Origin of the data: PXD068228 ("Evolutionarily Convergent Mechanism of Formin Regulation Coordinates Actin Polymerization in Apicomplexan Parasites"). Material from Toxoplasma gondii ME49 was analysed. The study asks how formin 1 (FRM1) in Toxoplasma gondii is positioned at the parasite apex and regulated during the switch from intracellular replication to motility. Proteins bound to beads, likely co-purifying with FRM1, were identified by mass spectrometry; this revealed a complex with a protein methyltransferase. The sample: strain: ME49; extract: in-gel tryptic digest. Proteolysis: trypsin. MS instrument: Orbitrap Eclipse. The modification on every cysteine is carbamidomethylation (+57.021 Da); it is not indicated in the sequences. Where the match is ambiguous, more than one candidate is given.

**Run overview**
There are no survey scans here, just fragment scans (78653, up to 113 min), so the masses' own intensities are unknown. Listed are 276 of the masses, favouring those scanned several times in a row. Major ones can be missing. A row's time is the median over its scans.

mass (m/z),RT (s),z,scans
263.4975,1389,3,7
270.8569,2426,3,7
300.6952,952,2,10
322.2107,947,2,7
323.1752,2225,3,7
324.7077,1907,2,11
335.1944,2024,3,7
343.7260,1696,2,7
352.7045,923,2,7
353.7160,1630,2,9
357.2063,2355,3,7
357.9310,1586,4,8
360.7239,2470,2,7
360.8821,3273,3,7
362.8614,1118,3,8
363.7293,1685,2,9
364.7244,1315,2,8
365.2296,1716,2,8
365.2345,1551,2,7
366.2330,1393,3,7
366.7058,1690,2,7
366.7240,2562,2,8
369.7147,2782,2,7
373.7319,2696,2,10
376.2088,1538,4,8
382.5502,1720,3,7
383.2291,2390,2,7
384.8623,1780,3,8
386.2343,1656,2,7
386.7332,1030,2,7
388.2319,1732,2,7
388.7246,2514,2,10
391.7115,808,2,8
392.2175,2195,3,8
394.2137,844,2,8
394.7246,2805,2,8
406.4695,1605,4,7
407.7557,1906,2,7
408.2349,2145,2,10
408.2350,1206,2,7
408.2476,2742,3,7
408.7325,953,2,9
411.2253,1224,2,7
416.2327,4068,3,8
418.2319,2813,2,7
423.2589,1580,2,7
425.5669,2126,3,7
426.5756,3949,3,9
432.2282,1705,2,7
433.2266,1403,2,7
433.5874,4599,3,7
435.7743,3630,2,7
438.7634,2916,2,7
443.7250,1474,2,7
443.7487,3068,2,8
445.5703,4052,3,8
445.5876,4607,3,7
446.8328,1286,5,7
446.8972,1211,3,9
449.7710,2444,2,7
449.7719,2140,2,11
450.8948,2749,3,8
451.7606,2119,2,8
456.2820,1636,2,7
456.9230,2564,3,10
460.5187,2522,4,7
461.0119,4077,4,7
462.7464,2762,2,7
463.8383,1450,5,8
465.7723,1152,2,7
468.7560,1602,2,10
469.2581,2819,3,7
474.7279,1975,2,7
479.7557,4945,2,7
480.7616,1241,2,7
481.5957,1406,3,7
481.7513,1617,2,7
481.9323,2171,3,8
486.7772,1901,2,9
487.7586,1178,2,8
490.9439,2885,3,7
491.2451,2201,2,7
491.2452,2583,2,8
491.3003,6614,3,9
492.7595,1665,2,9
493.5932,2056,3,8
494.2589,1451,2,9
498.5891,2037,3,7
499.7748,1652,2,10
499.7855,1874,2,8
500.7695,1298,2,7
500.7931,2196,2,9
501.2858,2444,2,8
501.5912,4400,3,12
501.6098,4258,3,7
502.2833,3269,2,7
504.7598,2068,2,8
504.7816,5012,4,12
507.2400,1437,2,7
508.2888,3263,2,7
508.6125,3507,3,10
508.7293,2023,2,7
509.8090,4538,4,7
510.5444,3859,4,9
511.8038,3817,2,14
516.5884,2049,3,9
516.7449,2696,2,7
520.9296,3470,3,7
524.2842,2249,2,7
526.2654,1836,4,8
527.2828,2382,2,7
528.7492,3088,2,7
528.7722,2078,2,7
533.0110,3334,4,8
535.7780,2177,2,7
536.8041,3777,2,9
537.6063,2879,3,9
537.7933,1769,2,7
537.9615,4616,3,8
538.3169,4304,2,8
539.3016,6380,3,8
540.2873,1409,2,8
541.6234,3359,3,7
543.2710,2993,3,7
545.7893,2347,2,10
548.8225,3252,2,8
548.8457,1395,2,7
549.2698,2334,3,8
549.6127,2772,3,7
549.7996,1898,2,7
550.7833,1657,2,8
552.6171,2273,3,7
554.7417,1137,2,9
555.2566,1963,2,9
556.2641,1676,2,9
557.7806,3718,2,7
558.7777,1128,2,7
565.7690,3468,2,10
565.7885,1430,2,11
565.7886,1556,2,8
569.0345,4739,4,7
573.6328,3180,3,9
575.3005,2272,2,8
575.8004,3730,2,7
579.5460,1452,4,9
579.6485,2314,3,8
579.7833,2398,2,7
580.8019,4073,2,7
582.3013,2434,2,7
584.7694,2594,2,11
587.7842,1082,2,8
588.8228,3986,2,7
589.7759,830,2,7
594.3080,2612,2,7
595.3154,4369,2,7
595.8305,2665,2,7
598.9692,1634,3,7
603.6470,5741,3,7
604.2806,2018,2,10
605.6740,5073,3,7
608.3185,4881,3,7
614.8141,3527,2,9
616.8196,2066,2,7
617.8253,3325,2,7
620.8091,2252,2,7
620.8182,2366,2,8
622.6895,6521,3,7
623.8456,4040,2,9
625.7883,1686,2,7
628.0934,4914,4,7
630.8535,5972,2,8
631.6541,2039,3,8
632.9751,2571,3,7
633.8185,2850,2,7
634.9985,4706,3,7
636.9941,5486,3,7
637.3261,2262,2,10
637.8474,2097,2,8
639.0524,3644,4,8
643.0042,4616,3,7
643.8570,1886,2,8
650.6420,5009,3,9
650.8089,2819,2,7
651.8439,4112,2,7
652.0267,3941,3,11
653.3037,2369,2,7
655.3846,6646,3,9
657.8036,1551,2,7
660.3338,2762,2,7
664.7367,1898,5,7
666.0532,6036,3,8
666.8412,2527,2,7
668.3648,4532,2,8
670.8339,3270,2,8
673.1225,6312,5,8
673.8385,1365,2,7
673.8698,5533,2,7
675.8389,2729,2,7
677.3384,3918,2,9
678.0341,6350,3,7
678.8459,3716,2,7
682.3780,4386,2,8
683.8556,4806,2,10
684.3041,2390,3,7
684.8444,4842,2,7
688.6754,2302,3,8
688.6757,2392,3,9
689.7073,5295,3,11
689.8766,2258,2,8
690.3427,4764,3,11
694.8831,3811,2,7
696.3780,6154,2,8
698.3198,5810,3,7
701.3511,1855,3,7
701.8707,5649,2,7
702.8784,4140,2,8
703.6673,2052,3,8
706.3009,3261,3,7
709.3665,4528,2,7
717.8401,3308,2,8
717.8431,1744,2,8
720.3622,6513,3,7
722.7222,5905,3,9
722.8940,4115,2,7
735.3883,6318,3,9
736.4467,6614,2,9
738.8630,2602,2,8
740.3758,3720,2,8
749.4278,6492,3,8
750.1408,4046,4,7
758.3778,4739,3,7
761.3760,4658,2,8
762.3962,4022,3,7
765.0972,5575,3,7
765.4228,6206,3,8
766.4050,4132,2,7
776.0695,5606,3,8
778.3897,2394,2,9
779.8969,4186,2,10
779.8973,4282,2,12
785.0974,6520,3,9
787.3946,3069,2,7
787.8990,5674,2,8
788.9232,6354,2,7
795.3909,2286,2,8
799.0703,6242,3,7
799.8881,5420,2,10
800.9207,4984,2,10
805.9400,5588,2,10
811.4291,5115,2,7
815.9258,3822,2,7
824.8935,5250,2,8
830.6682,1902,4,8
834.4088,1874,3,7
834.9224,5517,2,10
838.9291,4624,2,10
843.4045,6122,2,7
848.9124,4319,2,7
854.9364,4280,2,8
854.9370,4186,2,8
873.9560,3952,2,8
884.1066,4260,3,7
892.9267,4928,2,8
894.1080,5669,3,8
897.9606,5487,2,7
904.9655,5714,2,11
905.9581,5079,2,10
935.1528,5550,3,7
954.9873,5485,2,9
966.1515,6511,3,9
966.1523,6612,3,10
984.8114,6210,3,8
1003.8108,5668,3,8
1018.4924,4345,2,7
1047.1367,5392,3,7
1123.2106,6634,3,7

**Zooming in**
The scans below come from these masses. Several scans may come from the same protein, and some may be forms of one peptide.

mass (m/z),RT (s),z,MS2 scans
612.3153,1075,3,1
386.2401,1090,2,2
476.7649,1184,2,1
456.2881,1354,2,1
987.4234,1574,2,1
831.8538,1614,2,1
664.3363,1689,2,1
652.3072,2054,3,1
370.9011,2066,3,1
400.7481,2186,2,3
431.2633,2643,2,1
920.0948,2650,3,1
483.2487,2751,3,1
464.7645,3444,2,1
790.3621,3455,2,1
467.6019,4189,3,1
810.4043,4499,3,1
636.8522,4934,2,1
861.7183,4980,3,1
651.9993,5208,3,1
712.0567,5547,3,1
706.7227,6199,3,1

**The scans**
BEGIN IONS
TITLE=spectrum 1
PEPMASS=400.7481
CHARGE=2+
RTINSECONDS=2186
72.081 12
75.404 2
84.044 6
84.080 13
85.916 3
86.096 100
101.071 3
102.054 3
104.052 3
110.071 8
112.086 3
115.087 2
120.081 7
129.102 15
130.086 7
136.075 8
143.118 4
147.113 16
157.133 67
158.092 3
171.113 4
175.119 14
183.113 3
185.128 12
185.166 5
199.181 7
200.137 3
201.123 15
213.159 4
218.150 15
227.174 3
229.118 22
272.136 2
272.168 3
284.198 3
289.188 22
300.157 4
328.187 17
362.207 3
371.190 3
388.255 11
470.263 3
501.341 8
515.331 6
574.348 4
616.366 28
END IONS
Identified fragments: [(72.081, "imm. V"), (84.044, "imm. E-H2O"), (84.080, "imm. K-NH3"), (86.096, "imm. L/I"), (102.054, "imm. E"), (129.102, "y1-H2O"), (130.086, "y1-NH3"), (143.118, "internal VA-CO"), (147.113, "y1"), (157.133, "a2"), (171.113, "internal VA"), (185.128, "b2"), (185.166, "internal IV-CO"), (200.137, "y2-H2O"), (201.123, "y2-NH3"), (213.159, "internal IV"), (218.150, "y2"), (229.118, "internal VE"), (284.198, "b3"), (289.188, "y3"), (300.157, "internal EVA"), (328.187, "internal VEV"), (371.190, "internal EVAA"), (388.255, "y4"), (616.366, "y6")]
Rank 1: AIVEVAAK
Est. probability: 99%
Other candidates: none
From: SWI2/SNF2-containing PHD finger protein (TGME49_236970, S8EW83)

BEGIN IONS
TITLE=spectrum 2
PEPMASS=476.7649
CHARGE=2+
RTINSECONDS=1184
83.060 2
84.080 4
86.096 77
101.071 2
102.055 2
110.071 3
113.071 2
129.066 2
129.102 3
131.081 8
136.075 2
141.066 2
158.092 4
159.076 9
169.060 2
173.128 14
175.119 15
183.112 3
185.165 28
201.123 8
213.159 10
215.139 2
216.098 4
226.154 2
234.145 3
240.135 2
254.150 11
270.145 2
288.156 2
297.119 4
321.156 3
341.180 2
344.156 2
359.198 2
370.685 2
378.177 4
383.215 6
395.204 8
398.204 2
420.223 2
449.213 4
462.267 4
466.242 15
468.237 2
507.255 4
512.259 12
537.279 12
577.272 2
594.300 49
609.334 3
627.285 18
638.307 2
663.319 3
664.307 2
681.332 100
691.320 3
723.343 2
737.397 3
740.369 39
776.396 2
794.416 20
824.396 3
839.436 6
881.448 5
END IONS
Identified fragments: [(86.096, "imm. L/I"), (102.055, "imm. E"), (110.071, "imm. H"), (158.092, "y1-NH3"), (175.119, "y1"), (185.165, "a2"), (213.159, "b2"), (370.685, "y6^2"), (383.215, "y3"), (420.223, "y7^2"), (512.259, "y4"), (627.285, "y5"), (723.343, "y6-NH3"), (740.369, "y6"), (839.436, "y7")]
Rank 1: LVLDEAHR
Est. probability: 50%
Other candidates: IVLDEAHR, probability 50%
From: SWI2/SNF2-containing PHD finger protein (TGME49_236970, S8EW83)
Looks chimeric with: ASLSGAAGYR [z=2] - b2 159.076, y3 395.204, y4 466.242, y5 537.279, y6 594.300, y7 681.332, y8 794.416, y9 881.448

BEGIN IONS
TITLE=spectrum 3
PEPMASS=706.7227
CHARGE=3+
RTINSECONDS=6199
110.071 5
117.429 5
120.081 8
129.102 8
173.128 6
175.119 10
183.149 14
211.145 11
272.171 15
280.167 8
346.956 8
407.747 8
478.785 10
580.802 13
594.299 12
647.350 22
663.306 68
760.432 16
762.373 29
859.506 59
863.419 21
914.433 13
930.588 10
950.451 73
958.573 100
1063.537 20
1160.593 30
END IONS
Identified fragments: [(110.071, "imm. H"), (175.119, "y1"), (183.149, "internal PL-CO"), (211.145, "internal PL"), (580.802, "y10^2"), (647.350, "b6"), (663.306, "y5"), (760.432, "b7"), (762.373, "y6"), (859.506, "b8"), (863.419, "y7"), (950.451, "y8"), (958.573, "b9"), (1063.537, "y9"), (1160.593, "y10")]
Rank 1: LEGPHLIVVPLSTVGNWMR
Est. probability: 99%
Other candidates: none
From: SWI2/SNF2-containing PHD finger protein (TGME49_236970, S8EW83)

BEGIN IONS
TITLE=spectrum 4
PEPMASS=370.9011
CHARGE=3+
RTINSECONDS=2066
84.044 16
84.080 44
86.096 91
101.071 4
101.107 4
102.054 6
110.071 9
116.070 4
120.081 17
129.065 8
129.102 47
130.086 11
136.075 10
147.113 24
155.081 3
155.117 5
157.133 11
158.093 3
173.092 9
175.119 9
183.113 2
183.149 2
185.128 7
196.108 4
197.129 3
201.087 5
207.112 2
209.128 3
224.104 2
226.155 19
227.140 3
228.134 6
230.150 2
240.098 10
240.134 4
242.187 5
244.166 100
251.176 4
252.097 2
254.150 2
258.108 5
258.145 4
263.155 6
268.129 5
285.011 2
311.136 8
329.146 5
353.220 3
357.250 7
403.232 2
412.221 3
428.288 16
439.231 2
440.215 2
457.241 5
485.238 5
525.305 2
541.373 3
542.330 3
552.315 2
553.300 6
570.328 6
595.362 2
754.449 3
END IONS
Identified fragments: [(84.044, "imm. E-H2O"), (84.080, "imm. K-NH3"), (86.096, "imm. L/I"), (101.071, "imm. Q"), (101.107, "imm. K"), (102.054, "imm. E"), (129.102, "y1-H2O"), (130.086, "y1-NH3"), (147.113, "y1"), (157.133, "internal AI-CO"), (185.128, "internal AI"), (226.155, "y2-H2O"), (227.140, "y2-NH3"), (230.150, "internal KE-CO"), (240.098, "internal EQ-H2O"), (240.134, "internal KE-H2O"), (242.187, "b2"), (244.166, "y2"), (258.108, "internal EQ"), (258.145, "internal KE"), (311.136, "internal EQA-H2O"), (329.146, "internal EQA"), (353.220, "b3-H2O"), (357.250, "y3"), (428.288, "y4"), (457.241, "internal KEQA"), (541.373, "y5"), (542.330, "a5"), (552.315, "b5-H2O"), (553.300, "b5-NH3"), (570.328, "b5"), (754.449, "b7")]
Rank 1: LKEQAIALPK
Est. probability: 99%
Other candidates: none
From: SWI2/SNF2-containing PHD finger protein (TGME49_236970, S8EW83)

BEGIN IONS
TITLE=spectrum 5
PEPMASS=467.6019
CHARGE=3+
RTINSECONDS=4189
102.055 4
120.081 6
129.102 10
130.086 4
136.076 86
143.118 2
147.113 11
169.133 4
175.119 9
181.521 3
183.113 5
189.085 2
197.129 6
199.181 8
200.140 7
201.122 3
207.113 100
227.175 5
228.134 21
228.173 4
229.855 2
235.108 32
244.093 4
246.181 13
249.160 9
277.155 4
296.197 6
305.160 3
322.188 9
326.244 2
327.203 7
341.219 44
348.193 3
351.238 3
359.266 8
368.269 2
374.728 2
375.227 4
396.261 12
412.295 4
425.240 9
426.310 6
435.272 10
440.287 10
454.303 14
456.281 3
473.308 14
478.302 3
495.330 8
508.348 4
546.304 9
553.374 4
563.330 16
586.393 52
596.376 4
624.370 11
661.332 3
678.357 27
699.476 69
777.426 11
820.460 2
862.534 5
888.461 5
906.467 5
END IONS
Identified fragments: [(102.055, "imm. E"), (120.081, "imm. F"), (175.119, "y1"), (183.113, "b2-NH3"), (200.140, "b2"), (296.197, "internal PVV"), (305.160, "y2-NH3"), (322.188, "y2"), (396.261, "b4"), (425.240, "internal PVVE"), (435.272, "y3"), (478.302, "b5-NH3"), (495.330, "b5"), (546.304, "y4-NH3"), (563.330, "y4"), (596.376, "a6"), (624.370, "b6"), (661.332, "y5-NH3"), (678.357, "y5"), (777.426, "y6"), (820.460, "b8-H2O"), (888.461, "y7-H2O"), (906.467, "y7")]
Rank 1: KAPVVEVDQLFR
Est. probability: 99%
Other candidates: none
From: SWI2/SNF2-containing PHD finger protein (TGME49_236970, S8EW83)

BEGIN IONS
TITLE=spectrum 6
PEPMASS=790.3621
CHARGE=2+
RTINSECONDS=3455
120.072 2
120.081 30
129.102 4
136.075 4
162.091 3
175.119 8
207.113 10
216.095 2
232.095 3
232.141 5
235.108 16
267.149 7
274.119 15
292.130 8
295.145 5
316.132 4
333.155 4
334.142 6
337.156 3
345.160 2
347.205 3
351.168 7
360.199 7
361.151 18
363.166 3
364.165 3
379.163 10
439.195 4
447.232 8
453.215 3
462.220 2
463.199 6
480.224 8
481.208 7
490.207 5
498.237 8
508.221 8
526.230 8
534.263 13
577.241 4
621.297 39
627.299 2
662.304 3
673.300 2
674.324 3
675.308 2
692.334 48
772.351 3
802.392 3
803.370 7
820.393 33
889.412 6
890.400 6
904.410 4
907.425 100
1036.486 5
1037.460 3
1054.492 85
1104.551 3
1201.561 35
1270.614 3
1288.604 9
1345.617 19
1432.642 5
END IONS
Identified fragments: [(120.081, "imm. F"), (175.119, "y1"), (207.113, "a2"), (232.095, "internal SGS"), (232.141, "y2"), (235.108, "b2"), (267.149, "internal FF-CO"), (274.119, "b3-H2O"), (292.130, "b3"), (295.145, "internal FF"), (351.168, "a4"), (360.199, "y4"), (361.151, "b4-H2O"), (363.166, "internal FSQ"), (379.163, "b4"), (439.195, "internal GSFF"), (447.232, "y5"), (498.237, "a5"), (508.221, "b5-H2O"), (526.230, "b5"), (534.263, "y6"), (621.297, "y7"), (673.300, "b6"), (674.324, "y8-H2O"), (675.308, "y8-NH3"), (692.334, "y8"), (803.370, "y9-NH3"), (820.393, "y9"), (889.412, "y10-H2O"), (890.400, "y10-NH3"), (907.425, "y10"), (1036.486, "y11-H2O"), (1037.460, "y11-NH3"), (1054.492, "y11"), (1201.561, "y12"), (1288.604, "y13"), (1345.617, "y14"), (1432.642, "y15")]
Rank 1: FSGSFFSQASSSGAGR
Est. probability: 99%
Other candidates: none
From: SWI2/SNF2-containing PHD finger protein (TGME49_236970, S8EW83)

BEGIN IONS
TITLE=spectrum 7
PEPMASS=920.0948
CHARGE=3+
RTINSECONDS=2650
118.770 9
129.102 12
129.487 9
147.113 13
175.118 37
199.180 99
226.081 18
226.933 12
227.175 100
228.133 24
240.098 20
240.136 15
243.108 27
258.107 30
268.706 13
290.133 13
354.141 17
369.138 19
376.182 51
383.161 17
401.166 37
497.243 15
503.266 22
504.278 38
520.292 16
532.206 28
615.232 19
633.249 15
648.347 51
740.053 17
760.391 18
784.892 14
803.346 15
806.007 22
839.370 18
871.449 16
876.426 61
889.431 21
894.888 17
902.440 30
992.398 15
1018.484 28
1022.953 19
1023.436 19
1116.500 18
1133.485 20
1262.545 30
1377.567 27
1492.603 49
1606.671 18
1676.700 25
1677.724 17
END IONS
Identified fragments: [(129.102, "y1-H2O"), (147.113, "y1"), (199.180, "a2"), (227.175, "b2"), (228.133, "internal VQ"), (240.098, "internal QE-H2O"), (243.108, "internal QN"), (258.107, "internal QE"), (376.182, "y4"), (504.278, "y5"), (760.391, "y7"), (803.346, "y14^2"), (889.431, "y8"), (894.888, "y16-NH3^2"), (1018.484, "y9"), (1022.953, "y18-H2O^2"), (1023.436, "y18-NH3^2"), (1116.500, "y10-NH3"), (1133.485, "y10"), (1262.545, "y11"), (1377.567, "y12"), (1492.603, "y13"), (1676.700, "y15")]
Rank 1: LLVQNQQEEALDDEDEEQQKGGDK
Est. probability: 99%
Other candidates: none
From: SWI2/SNF2-containing PHD finger protein (TGME49_236970, S8EW83)

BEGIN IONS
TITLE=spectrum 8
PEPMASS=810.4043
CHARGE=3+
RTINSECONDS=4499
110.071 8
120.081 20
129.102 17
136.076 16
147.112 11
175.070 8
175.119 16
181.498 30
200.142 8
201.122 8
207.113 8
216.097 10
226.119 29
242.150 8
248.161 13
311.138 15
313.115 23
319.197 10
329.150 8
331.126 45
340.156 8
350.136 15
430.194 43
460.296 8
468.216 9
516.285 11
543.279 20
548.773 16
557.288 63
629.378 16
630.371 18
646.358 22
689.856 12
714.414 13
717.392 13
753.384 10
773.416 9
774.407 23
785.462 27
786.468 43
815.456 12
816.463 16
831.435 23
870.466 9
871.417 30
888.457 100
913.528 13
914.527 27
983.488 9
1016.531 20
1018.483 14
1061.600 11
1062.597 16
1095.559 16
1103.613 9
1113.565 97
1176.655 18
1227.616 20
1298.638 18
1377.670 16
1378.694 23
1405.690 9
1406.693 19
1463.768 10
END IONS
Identified fragments: [(120.081, "imm. F"), (129.102, "y1-H2O"), (147.112, "y1"), (175.070, "a2"), (216.097, "internal SQ"), (226.119, "internal PQ"), (248.161, "y2"), (313.115, "b3-H2O"), (319.197, "y3"), (331.126, "b3"), (430.194, "b4"), (543.279, "b5"), (548.773, "y13-NH3^2"), (557.288, "y13^2"), (646.358, "y7"), (717.392, "y8"), (774.407, "y9"), (831.435, "y10"), (871.417, "b8"), (888.457, "y11"), (1018.483, "b9"), (1095.559, "y13-H2O"), (1113.565, "y13"), (1227.616, "y14"), (1298.638, "y15")]
Rank 1: DSQVIEQAFLANPQGGGAGAQAATK
Est. probability: 99%
Other candidates: none
From: SWI2/SNF2-containing PHD finger protein (TGME49_236970, S8EW83)

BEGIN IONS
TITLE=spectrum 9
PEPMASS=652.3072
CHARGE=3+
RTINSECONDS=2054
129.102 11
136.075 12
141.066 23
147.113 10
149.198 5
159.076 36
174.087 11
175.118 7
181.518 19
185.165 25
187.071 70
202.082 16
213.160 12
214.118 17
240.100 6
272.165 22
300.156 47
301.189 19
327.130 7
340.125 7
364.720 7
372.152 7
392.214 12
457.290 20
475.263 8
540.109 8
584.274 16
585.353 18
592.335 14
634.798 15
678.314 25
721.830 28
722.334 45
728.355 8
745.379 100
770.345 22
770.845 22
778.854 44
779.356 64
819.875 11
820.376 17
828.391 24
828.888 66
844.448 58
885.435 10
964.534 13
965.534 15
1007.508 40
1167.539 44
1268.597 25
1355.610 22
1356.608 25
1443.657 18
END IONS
Identified fragments: [(129.102, "y1-H2O"), (136.075, "imm. Y"), (147.113, "y1"), (159.076, "a2"), (174.087, "internal NS-CO"), (185.165, "internal IV-CO"), (187.071, "b2"), (202.082, "internal NS"), (213.160, "internal IV"), (214.118, "internal VN"), (272.165, "a3"), (300.156, "b3"), (301.189, "y3"), (457.290, "y4"), (584.274, "y9^2"), (585.353, "y5"), (634.798, "y10^2"), (678.314, "y11^2"), (721.830, "y12^2"), (722.334, "y12^2 13C"), (728.355, "y6-NH3"), (745.379, "y6"), (770.345, "y13-NH3^2"), (770.845, "y13-NH3^2 13C"), (778.854, "y13^2"), (779.356, "y13^2 13C"), (819.875, "y14-NH3^2"), (820.376, "y14-NH3^2 13C"), (828.391, "y14^2"), (844.448, "y7"), (1007.508, "y8"), (1167.539, "y9"), (1268.597, "y10"), (1355.610, "y11"), (1356.608, "y11 13C")]
Rank 1: GEIVNSSTCYVCQRPGK
Est. probability: 99%
Other candidates: none
From: SWI2/SNF2-containing PHD finger protein (TGME49_236970, S8EW83)

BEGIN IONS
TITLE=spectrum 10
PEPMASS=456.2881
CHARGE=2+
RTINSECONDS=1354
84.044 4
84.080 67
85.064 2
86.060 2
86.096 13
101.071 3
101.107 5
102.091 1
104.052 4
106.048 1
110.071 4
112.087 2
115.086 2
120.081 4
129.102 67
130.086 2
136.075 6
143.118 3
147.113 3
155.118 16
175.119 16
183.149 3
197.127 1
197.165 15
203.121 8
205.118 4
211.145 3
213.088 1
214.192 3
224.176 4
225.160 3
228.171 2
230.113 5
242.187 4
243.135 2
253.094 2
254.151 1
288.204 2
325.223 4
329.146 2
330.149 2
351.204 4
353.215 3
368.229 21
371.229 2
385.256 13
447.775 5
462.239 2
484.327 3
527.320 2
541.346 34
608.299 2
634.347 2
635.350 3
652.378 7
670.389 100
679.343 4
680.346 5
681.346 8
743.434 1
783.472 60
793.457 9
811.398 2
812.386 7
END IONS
Identified fragments: [(84.044, "imm. E-H2O"), (84.080, "imm. K-NH3"), (86.096, "imm. L/I"), (101.107, "a1"), (112.087, "imm. R-NH3"), (175.119, "y1"), (183.149, "internal PL-CO"), (197.127, "internal VP"), (211.145, "internal PL"), (214.192, "a2"), (224.176, "b2-H2O"), (225.160, "b2-NH3"), (242.187, "b2"), (243.135, "internal IE"), (254.151, "internal GVP"), (288.204, "y2"), (353.215, "b3-H2O"), (368.229, "y3-NH3"), (371.229, "b3"), (385.256, "y3"), (447.775, "precursor-NH3^2"), (484.327, "y4"), (527.320, "b5"), (541.346, "y5"), (652.378, "y6-H2O"), (670.389, "y6"), (783.472, "y7")]
Rank 1: KIEGVPLR
Est. probability: 99%
Other candidates: none
From: SWI2/SNF2-containing PHD finger protein (TGME49_236970, S8EW83)

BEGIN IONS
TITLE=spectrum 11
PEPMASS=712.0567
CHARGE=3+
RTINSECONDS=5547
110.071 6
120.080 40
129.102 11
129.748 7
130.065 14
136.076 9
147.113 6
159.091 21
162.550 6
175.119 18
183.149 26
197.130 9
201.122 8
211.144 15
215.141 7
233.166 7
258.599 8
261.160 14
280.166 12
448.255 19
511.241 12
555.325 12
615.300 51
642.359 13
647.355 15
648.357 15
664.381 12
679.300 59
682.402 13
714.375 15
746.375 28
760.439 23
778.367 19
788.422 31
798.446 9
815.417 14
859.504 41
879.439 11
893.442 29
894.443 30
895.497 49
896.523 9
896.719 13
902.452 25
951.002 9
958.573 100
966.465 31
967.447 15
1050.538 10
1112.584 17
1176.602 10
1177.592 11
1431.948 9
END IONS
Compared with scan 3, the neutral mass is about 16.00 Da heavier. Recurring here: scan 3's b6, b7, b8, b9 and y1. Shifted by that mass: scan 3's y5 to 679.300, y6 to 778.367, y8 to 966.465, y10 to 1176.602.
Identified fragments: [(110.071, "imm. H"), (159.091, "imm. W"), (175.119, "y1"), (215.141, "a2"), (615.300, "y5-CH4SO"), (647.355, "b6"), (679.300, "y5"), (714.375, "y6-CH4SO"), (760.439, "b7"), (778.367, "y6"), (815.417, "y7-CH4SO"), (859.504, "b8"), (902.452, "y8-CH4SO"), (958.573, "b9"), (966.465, "y8"), (1112.584, "y10-CH4SO"), (1176.602, "y10")]
Rank 1: LEGPHLIVVPLSTVGNWM[Oxidation]R
Est. probability: 90%
Other candidates: none
From: SWI2/SNF2-containing PHD finger protein (TGME49_236970, S8EW83)

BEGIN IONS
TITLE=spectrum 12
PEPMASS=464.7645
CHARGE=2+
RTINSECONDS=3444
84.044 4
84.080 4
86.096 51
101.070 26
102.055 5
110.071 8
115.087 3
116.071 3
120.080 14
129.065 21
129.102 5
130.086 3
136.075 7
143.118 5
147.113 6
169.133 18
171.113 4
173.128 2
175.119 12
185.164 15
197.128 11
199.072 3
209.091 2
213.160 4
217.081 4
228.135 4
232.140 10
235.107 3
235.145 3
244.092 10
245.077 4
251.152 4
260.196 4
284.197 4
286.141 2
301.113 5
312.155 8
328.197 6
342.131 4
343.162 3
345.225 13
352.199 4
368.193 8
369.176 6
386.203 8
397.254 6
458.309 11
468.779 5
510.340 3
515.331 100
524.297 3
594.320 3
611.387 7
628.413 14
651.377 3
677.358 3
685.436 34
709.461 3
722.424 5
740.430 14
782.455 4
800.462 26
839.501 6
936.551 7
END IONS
Identified fragments: [(86.096, "imm. L/I"), (101.070, "a2"), (129.065, "b2"), (143.118, "internal GL-CO"), (171.113, "internal GL"), (175.119, "y1"), (228.135, "internal GLG"), (232.140, "y2"), (244.092, "b3"), (284.197, "internal LGL"), (286.141, "internal DGL"), (301.113, "b4"), (328.197, "y3-NH3"), (343.162, "internal DGLG"), (345.225, "y3"), (458.309, "y4"), (515.331, "y5"), (611.387, "y6-NH3"), (628.413, "y6"), (685.436, "y7"), (782.455, "y8-H2O"), (800.462, "y8")]
Rank 1: GADGLGLLGR
Est. probability: 99%
Other candidates: none
From: SWI2/SNF2-containing PHD finger protein (TGME49_236970, S8EW83)
Looks chimeric with: LVDEPVETLHLK [z=3] - y1 147.113, b2 213.160, y2 260.196, y3 397.254, y4 510.340, y6 740.430, y7 839.501, y8 936.551

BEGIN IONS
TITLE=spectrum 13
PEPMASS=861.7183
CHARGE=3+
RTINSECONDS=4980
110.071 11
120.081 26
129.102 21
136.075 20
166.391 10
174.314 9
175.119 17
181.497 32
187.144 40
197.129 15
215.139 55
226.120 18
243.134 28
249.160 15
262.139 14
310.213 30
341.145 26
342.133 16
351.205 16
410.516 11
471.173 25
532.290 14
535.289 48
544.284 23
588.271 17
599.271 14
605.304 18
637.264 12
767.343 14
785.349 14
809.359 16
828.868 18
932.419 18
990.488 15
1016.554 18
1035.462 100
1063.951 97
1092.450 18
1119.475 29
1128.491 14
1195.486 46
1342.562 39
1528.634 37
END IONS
Identified fragments: [(120.081, "imm. F"), (129.102, "y1-H2O"), (187.144, "a2"), (197.129, "b2-H2O"), (215.139, "b2"), (243.134, "internal IE"), (310.213, "b3-H2O"), (342.133, "internal EPD"), (351.205, "y3"), (471.173, "internal EPDE"), (535.289, "y5"), (599.271, "internal PDEEK"), (785.349, "internal PDEEKW"), (809.359, "y7"), (828.868, "y13^2"), (1035.462, "y9"), (1063.951, "y17^2"), (1119.475, "y18-H2O^2"), (1128.491, "y18^2"), (1195.486, "y10"), (1342.562, "y11"), (1528.634, "y12")]
Rank 1: LTIEPDEEKWFCPECNPSGFK
Est. probability: 90%
Other candidates: none
From: SWI2/SNF2-containing PHD finger protein (TGME49_236970, S8EW83)

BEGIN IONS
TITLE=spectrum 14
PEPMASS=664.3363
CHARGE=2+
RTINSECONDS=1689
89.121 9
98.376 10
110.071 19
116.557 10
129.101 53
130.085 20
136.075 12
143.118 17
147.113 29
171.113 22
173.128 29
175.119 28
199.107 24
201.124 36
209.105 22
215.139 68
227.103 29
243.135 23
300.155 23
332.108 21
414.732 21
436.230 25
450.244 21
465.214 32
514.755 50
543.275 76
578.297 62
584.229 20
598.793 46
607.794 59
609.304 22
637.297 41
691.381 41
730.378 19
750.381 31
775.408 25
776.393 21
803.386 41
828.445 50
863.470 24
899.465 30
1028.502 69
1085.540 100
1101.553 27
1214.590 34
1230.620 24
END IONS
Identified fragments: [(110.071, "imm. H"), (129.101, "y1-H2O"), (130.085, "y1-NH3"), (147.113, "y1"), (201.124, "y2-NH3"), (209.105, "internal AH"), (215.139, "a2"), (243.135, "b2"), (300.155, "b3"), (450.244, "y8^2"), (465.214, "y4"), (514.755, "y9^2"), (543.275, "y10^2"), (578.297, "y5"), (598.793, "y11-H2O^2"), (607.794, "y11^2"), (609.304, "a6"), (637.297, "b6"), (691.381, "y6"), (750.381, "b7"), (828.445, "y7"), (863.470, "b8"), (899.465, "y8"), (1028.502, "y9"), (1085.540, "y10"), (1214.590, "y11")]
Rank 1: IEGEAHILCSAK
Est. probability: 99%
Other candidates: none
From: SWI2/SNF2-containing PHD finger protein (TGME49_236970, S8EW83)

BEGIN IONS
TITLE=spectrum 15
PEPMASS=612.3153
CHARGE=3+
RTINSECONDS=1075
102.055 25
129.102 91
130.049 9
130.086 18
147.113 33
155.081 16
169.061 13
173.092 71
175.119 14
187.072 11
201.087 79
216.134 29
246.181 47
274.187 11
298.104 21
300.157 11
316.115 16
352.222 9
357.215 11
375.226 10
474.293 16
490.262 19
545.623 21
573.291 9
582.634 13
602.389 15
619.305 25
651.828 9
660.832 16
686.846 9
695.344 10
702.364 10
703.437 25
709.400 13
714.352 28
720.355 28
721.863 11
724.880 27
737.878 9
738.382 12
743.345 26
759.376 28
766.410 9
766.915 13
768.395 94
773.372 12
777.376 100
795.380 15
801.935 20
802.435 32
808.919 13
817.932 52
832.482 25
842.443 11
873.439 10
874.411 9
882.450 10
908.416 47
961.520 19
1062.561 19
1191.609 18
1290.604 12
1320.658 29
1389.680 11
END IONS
Identified fragments: [(102.055, "imm. E"), (129.102, "y1-H2O"), (130.086, "y1-NH3"), (147.113, "y1"), (173.092, "a2"), (201.087, "b2"), (216.134, "internal SK"), (246.181, "y2"), (300.157, "b3"), (352.222, "y6^2"), (357.215, "y3-H2O"), (375.226, "y3"), (474.293, "y4"), (545.623, "y14^3"), (602.389, "y5"), (651.828, "y11-H2O^2"), (660.832, "y11^2"), (703.437, "y6"), (721.863, "b13-H2O^2"), (724.880, "y12^2"), (768.395, "y13^2"), (773.372, "b7"), (795.380, "b14^2"), (808.919, "y14-H2O^2"), (817.932, "y14^2"), (832.482, "y7"), (873.439, "y15-H2O^2"), (874.411, "b8"), (882.450, "y15^2"), (961.520, "y8"), (1062.561, "y9"), (1191.609, "y10"), (1320.658, "y11")]
Rank 1: AEVSKEETEETKVEVK
Est. probability: 99%
Other candidates: none
From: SWI2/SNF2-containing PHD finger protein (TGME49_236970, S8EW83)

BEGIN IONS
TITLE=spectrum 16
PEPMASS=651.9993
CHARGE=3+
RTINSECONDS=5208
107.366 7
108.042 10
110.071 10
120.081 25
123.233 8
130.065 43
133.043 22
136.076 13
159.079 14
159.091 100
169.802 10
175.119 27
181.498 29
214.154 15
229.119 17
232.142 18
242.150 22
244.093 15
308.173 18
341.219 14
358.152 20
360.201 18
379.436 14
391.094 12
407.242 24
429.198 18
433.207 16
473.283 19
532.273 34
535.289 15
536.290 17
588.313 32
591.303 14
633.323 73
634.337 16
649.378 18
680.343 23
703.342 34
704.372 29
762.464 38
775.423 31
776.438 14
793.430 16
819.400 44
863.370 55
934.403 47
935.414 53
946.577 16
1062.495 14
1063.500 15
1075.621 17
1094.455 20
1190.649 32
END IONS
Identified fragments: [(110.071, "imm. H"), (159.091, "imm. W"), (175.119, "y1"), (308.173, "b3"), (407.242, "b4"), (433.207, "y3"), (532.273, "y4"), (633.323, "y5"), (680.343, "b6"), (703.342, "b12-NH3^2"), (775.423, "b7-H2O"), (793.430, "b7"), (819.400, "y6"), (1062.495, "y8"), (1063.500, "y8 13C")]
Rank 1: AVHVWSLVNEWTVEER
Est. probability: 99%
Other candidates: none
From: SWI2/SNF2-containing PHD finger protein (TGME49_236970, S8EW83)

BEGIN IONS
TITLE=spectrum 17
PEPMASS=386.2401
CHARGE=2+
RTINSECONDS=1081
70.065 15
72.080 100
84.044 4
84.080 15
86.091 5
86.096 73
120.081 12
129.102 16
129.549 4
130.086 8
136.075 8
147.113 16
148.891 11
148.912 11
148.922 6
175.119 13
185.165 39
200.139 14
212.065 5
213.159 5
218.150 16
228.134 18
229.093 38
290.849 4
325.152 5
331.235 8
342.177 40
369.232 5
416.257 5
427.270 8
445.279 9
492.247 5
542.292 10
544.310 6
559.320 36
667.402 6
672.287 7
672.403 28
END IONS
Identified fragments: [(72.080, "imm. V"), (84.080, "imm. K-NH3"), (86.096, "imm. L/I"), (129.102, "y1-H2O"), (130.086, "y1-NH3"), (147.113, "y1"), (185.165, "a2"), (200.139, "y2-H2O"), (213.159, "b2"), (218.150, "y2"), (228.134, "internal LN"), (229.093, "internal NN"), (331.235, "y3"), (342.177, "internal LNN"), (445.279, "y4"), (542.292, "y5-NH3"), (559.320, "y5"), (672.403, "y6")]
Rank 1: VLNNLAK
Est. probability: 99%
Other candidates: none
From: SWI2/SNF2-containing PHD finger protein (TGME49_236970, S8EW83)

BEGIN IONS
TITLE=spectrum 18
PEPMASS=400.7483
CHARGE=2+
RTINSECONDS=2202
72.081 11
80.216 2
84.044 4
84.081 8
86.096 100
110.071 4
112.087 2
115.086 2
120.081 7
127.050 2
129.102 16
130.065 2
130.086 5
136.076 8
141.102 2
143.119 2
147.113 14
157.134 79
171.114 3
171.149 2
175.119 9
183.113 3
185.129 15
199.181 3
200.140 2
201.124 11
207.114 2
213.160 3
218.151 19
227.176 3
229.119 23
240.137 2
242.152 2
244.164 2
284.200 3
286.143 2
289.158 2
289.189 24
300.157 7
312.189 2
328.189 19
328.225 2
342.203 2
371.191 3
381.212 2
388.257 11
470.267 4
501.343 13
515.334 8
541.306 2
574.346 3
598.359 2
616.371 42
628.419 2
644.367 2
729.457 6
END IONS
Same precursor as scan 1 and at about the same time. Shared peaks include that scan's b2, b3, y1, y2, y3, y4 and y6.
Identified fragments: [(72.081, "imm. V"), (84.044, "imm. E-H2O"), (84.081, "imm. K-NH3"), (86.096, "imm. L/I"), (129.102, "y1-H2O"), (130.086, "y1-NH3"), (143.119, "internal VA-CO"), (147.113, "y1"), (157.134, "a2"), (171.114, "internal VA"), (185.129, "b2"), (200.140, "y2-H2O"), (201.124, "y2-NH3"), (213.160, "internal IV"), (218.151, "y2"), (229.119, "internal VE"), (242.152, "internal VAA"), (284.200, "b3"), (289.189, "y3"), (300.157, "internal EVA"), (328.189, "internal VEV"), (342.203, "internal IVE"), (388.257, "y4"), (598.359, "y6-H2O"), (616.371, "y6"), (729.457, "y7")]
Rank 1: AIVEVAAK
Est. probability: 99%
Other candidates: none
From: SWI2/SNF2-containing PHD finger protein (TGME49_236970, S8EW83)

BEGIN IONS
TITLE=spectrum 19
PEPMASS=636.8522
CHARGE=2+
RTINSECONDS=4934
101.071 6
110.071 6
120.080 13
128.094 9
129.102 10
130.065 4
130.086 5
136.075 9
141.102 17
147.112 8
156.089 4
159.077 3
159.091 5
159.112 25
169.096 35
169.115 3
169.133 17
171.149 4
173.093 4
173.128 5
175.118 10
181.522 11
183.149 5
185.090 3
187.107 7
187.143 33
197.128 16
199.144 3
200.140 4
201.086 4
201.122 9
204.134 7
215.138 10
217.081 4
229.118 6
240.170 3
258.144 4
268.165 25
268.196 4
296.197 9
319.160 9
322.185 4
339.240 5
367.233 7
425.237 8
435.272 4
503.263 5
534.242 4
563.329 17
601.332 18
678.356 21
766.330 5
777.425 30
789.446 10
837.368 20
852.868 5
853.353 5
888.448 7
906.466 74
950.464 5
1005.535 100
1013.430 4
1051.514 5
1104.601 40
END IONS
Compared with scan 5, the neutral mass is about 128.09 Da lighter. Recurring here: that scan's y1, y2, y3, y4, y5, y6 and y7. Shifted by that mass: scan 5's b4 to 268.165 (b3 here), b5 to 367.233 (b4 here).
Identified fragments: [(101.071, "imm. Q"), (120.080, "imm. F"), (141.102, "a2"), (169.096, "b2"), (169.133, "internal PV-CO"), (171.149, "internal VV-CO"), (175.118, "y1"), (197.128, "internal PV"), (199.144, "internal VV"), (201.122, "internal VE-CO"), (229.118, "internal VE"), (240.170, "a3"), (268.165, "b3"), (296.197, "internal PVV"), (322.185, "y2"), (339.240, "a4"), (367.233, "b4"), (425.237, "internal PVVE"), (435.272, "y3"), (563.329, "y4"), (601.332, "y10^2"), (678.356, "y5"), (777.425, "y6"), (888.448, "y7-H2O"), (906.466, "y7"), (1005.535, "y8"), (1104.601, "y9")]
Rank 1: APVVEVDQLFR
Est. probability: 99%
Other candidates: none
From: SWI2/SNF2-containing PHD finger protein (TGME49_236970, S8EW83)

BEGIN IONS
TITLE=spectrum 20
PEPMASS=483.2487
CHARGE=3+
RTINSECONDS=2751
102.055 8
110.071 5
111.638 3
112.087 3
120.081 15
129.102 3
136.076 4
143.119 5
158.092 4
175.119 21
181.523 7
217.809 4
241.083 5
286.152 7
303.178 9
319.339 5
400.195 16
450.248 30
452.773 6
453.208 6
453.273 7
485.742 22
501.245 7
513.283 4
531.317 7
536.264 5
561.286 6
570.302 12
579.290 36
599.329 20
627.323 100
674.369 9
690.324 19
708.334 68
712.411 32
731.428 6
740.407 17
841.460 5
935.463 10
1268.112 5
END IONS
Identified fragments: [(102.055, "imm. E"), (112.087, "imm. R-NH3"), (120.081, "imm. F"), (158.092, "y1-NH3"), (175.119, "y1"), (286.152, "y2-NH3"), (303.178, "y2"), (400.195, "b3"), (450.248, "y3"), (513.283, "b4"), (570.302, "b5"), (579.290, "y4"), (599.329, "a6"), (627.323, "b6"), (690.324, "y5-H2O"), (708.334, "y5"), (712.411, "a7"), (740.407, "b7"), (935.463, "y8")]
Rank 1: RNELGGIEEFQR
Est. probability: 99%
Other candidates: none
From: SWI2/SNF2-containing PHD finger protein (TGME49_236970, S8EW83)

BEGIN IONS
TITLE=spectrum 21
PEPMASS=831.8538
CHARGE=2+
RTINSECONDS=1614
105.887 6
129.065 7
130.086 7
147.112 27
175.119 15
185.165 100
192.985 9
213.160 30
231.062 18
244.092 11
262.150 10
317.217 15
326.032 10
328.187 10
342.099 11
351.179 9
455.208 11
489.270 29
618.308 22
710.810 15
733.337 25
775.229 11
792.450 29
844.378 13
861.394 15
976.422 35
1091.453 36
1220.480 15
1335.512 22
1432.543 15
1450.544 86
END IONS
Identified fragments: [(130.086, "y1-NH3"), (147.112, "y1"), (185.165, "a2"), (213.160, "b2"), (231.062, "internal DD"), (244.092, "internal DQ"), (317.217, "y3"), (328.187, "b3"), (489.270, "y5"), (618.308, "y6"), (733.337, "y7"), (844.378, "y8-NH3"), (861.394, "y8"), (976.422, "y9"), (1091.453, "y10"), (1220.480, "y11"), (1335.512, "y12"), (1432.543, "y13-H2O"), (1450.544, "y13")]
Rank 1: VIDDEDDQDEGDAVK
Est. probability: 99%
Other candidates: none
From: SWI2/SNF2-containing PHD finger protein (TGME49_236970, S8EW83)

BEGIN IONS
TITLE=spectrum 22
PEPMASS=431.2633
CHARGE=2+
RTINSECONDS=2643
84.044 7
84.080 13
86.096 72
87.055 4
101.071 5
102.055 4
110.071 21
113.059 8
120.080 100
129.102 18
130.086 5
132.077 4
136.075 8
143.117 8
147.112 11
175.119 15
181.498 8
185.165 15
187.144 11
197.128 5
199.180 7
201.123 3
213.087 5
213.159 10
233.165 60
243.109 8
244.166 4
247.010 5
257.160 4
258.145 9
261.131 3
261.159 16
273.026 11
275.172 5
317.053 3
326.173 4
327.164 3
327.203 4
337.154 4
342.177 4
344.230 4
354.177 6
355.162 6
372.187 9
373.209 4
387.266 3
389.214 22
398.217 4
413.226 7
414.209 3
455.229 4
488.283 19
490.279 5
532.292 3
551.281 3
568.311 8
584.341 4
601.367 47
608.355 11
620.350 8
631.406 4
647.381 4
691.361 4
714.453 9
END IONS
Identified fragments: [(84.044, "imm. Q-NH3"), (84.080, "imm. K-NH3"), (86.096, "imm. L/I"), (87.055, "imm. N"), (101.071, "imm. Q"), (120.080, "imm. F"), (129.102, "y1-H2O"), (130.086, "y1-NH3"), (147.112, "y1"), (185.165, "internal LV-CO"), (213.159, "internal LV"), (233.165, "a2"), (243.109, "internal NQ"), (257.160, "y2-H2O"), (258.145, "y2-NH3"), (261.159, "b2"), (275.172, "y2"), (327.203, "internal LVN"), (342.177, "internal VNQ"), (372.187, "y3-NH3"), (389.214, "y3"), (488.283, "y4"), (584.341, "y5-NH3"), (601.367, "y5"), (714.453, "y6")]
Rank 1: FLLVNQK
Est. probability: 99%
Other candidates: none
From: SWI2/SNF2-containing PHD finger protein (TGME49_236970, S8EW83)
Looks chimeric with: KNPDLVVLVHPLHNK [z=4] - y3 398.217, b4 455.229, b5 568.311, y5 608.355

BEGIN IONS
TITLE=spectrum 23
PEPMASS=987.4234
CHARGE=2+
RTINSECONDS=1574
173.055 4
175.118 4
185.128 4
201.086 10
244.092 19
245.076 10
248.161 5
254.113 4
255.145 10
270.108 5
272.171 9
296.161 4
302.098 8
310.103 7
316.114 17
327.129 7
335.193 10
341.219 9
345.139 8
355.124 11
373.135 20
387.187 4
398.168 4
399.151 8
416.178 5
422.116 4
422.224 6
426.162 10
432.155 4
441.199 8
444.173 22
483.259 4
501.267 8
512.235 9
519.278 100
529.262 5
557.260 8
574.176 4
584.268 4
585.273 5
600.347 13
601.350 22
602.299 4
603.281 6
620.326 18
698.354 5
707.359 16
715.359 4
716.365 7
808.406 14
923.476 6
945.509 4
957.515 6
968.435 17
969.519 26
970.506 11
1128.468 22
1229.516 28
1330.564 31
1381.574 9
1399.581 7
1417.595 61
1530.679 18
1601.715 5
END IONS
Identified fragments: [(173.055, "internal GD"), (185.128, "internal AL"), (201.086, "internal EA"), (244.092, "b3"), (245.076, "internal DE"), (248.161, "y2"), (302.098, "internal GDE"), (316.114, "internal DEA"), (335.193, "y3"), (345.139, "a4"), (355.124, "b4-H2O"), (373.135, "b4"), (387.187, "internal TSTP"), (416.178, "a5"), (422.116, "internal TCC"), (422.224, "y4"), (426.162, "b5-H2O"), (444.173, "b5"), (501.267, "y5-H2O"), (519.278, "y5"), (529.262, "a6"), (557.260, "b6"), (620.326, "y6"), (707.359, "y7"), (808.406, "y8"), (968.435, "y9"), (1128.468, "y10"), (1229.516, "y11"), (1330.564, "y12"), (1399.581, "y13-H2O"), (1417.595, "y13"), (1530.679, "y14"), (1601.715, "y15")]
Rank 1: AGDEALSTTCCTSTPSSTK
Est. probability: 99%
Other candidates: none
From: SWI2/SNF2-containing PHD finger protein (TGME49_236970, S8EW83)

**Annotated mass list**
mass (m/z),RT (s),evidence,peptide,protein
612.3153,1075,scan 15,AEVSKEETEETKVEVK,SWI2/SNF2-containing PHD finger protein (S8EW83)
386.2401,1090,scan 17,VLNNLAK,SWI2/SNF2-containing PHD finger protein (S8EW83)
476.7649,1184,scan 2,LVLDEAHR (I or L uncertain),SWI2/SNF2-containing PHD finger protein (S8EW83)
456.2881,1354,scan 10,KIEGVPLR,SWI2/SNF2-containing PHD finger protein (S8EW83)
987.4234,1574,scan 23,AGDEALSTTCCTSTPSSTK,SWI2/SNF2-containing PHD finger protein (S8EW83)
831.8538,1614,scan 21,VIDDEDDQDEGDAVK,SWI2/SNF2-containing PHD finger protein (S8EW83)
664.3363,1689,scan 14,IEGEAHILCSAK,SWI2/SNF2-containing PHD finger protein (S8EW83)
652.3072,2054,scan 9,GEIVNSSTCYVCQRPGK,SWI2/SNF2-containing PHD finger protein (S8EW83)
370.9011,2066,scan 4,LKEQAIALPK,SWI2/SNF2-containing PHD finger protein (S8EW83)
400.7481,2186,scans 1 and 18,AIVEVAAK,SWI2/SNF2-containing PHD finger protein (S8EW83)
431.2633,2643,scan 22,FLLVNQK,SWI2/SNF2-containing PHD finger protein (S8EW83)
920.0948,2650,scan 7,LLVQNQQEEALDDEDEEQQKGGDK,SWI2/SNF2-containing PHD finger protein (S8EW83)
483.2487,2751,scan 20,RNELGGIEEFQR,SWI2/SNF2-containing PHD finger protein (S8EW83)
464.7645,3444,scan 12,GADGLGLLGR,SWI2/SNF2-containing PHD finger protein (S8EW83)
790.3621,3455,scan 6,FSGSFFSQASSSGAGR,SWI2/SNF2-containing PHD finger protein (S8EW83)
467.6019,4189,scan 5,KAPVVEVDQLFR,SWI2/SNF2-containing PHD finger protein (S8EW83)
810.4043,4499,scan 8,DSQVIEQAFLANPQGGGAGAQAATK,SWI2/SNF2-containing PHD finger protein (S8EW83)
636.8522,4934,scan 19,APVVEVDQLFR,SWI2/SNF2-containing PHD finger protein (S8EW83)
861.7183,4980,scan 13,LTIEPDEEKWFCPECNPSGFK,SWI2/SNF2-containing PHD finger protein (S8EW83)
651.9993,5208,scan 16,AVHVWSLVNEWTVEER,SWI2/SNF2-containing PHD finger protein (S8EW83)
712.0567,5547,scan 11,LEGPHLIVVPLSTVGNWM[Oxidation]R,SWI2/SNF2-containing PHD finger protein (S8EW83)
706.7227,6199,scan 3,LEGPHLIVVPLSTVGNWMR,SWI2/SNF2-containing PHD finger protein (S8EW83)

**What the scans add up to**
- Scans 1, 2, 3, 4, 5, 6, 7, 8, 9, 10, 11, 12, 13, 14, 15, 16, 17, 18, 19, 20, 21, 22 and 23: 21 peptides of SWI2/SNF2-containing PHD finger protein (TGME49_236970, S8EW83). These scans cover residues 85-100, 208-228, 249-265, 342-348, 358-364, 427-434, 485-503, 565-572, 621-645, 665-676, 695-704, 799-810, 872-883, 925-934, 986-1000, 1110-1128, 1160-1175, 1316-1331, 1345-1368 and 1384-1391 of its 2556 residues.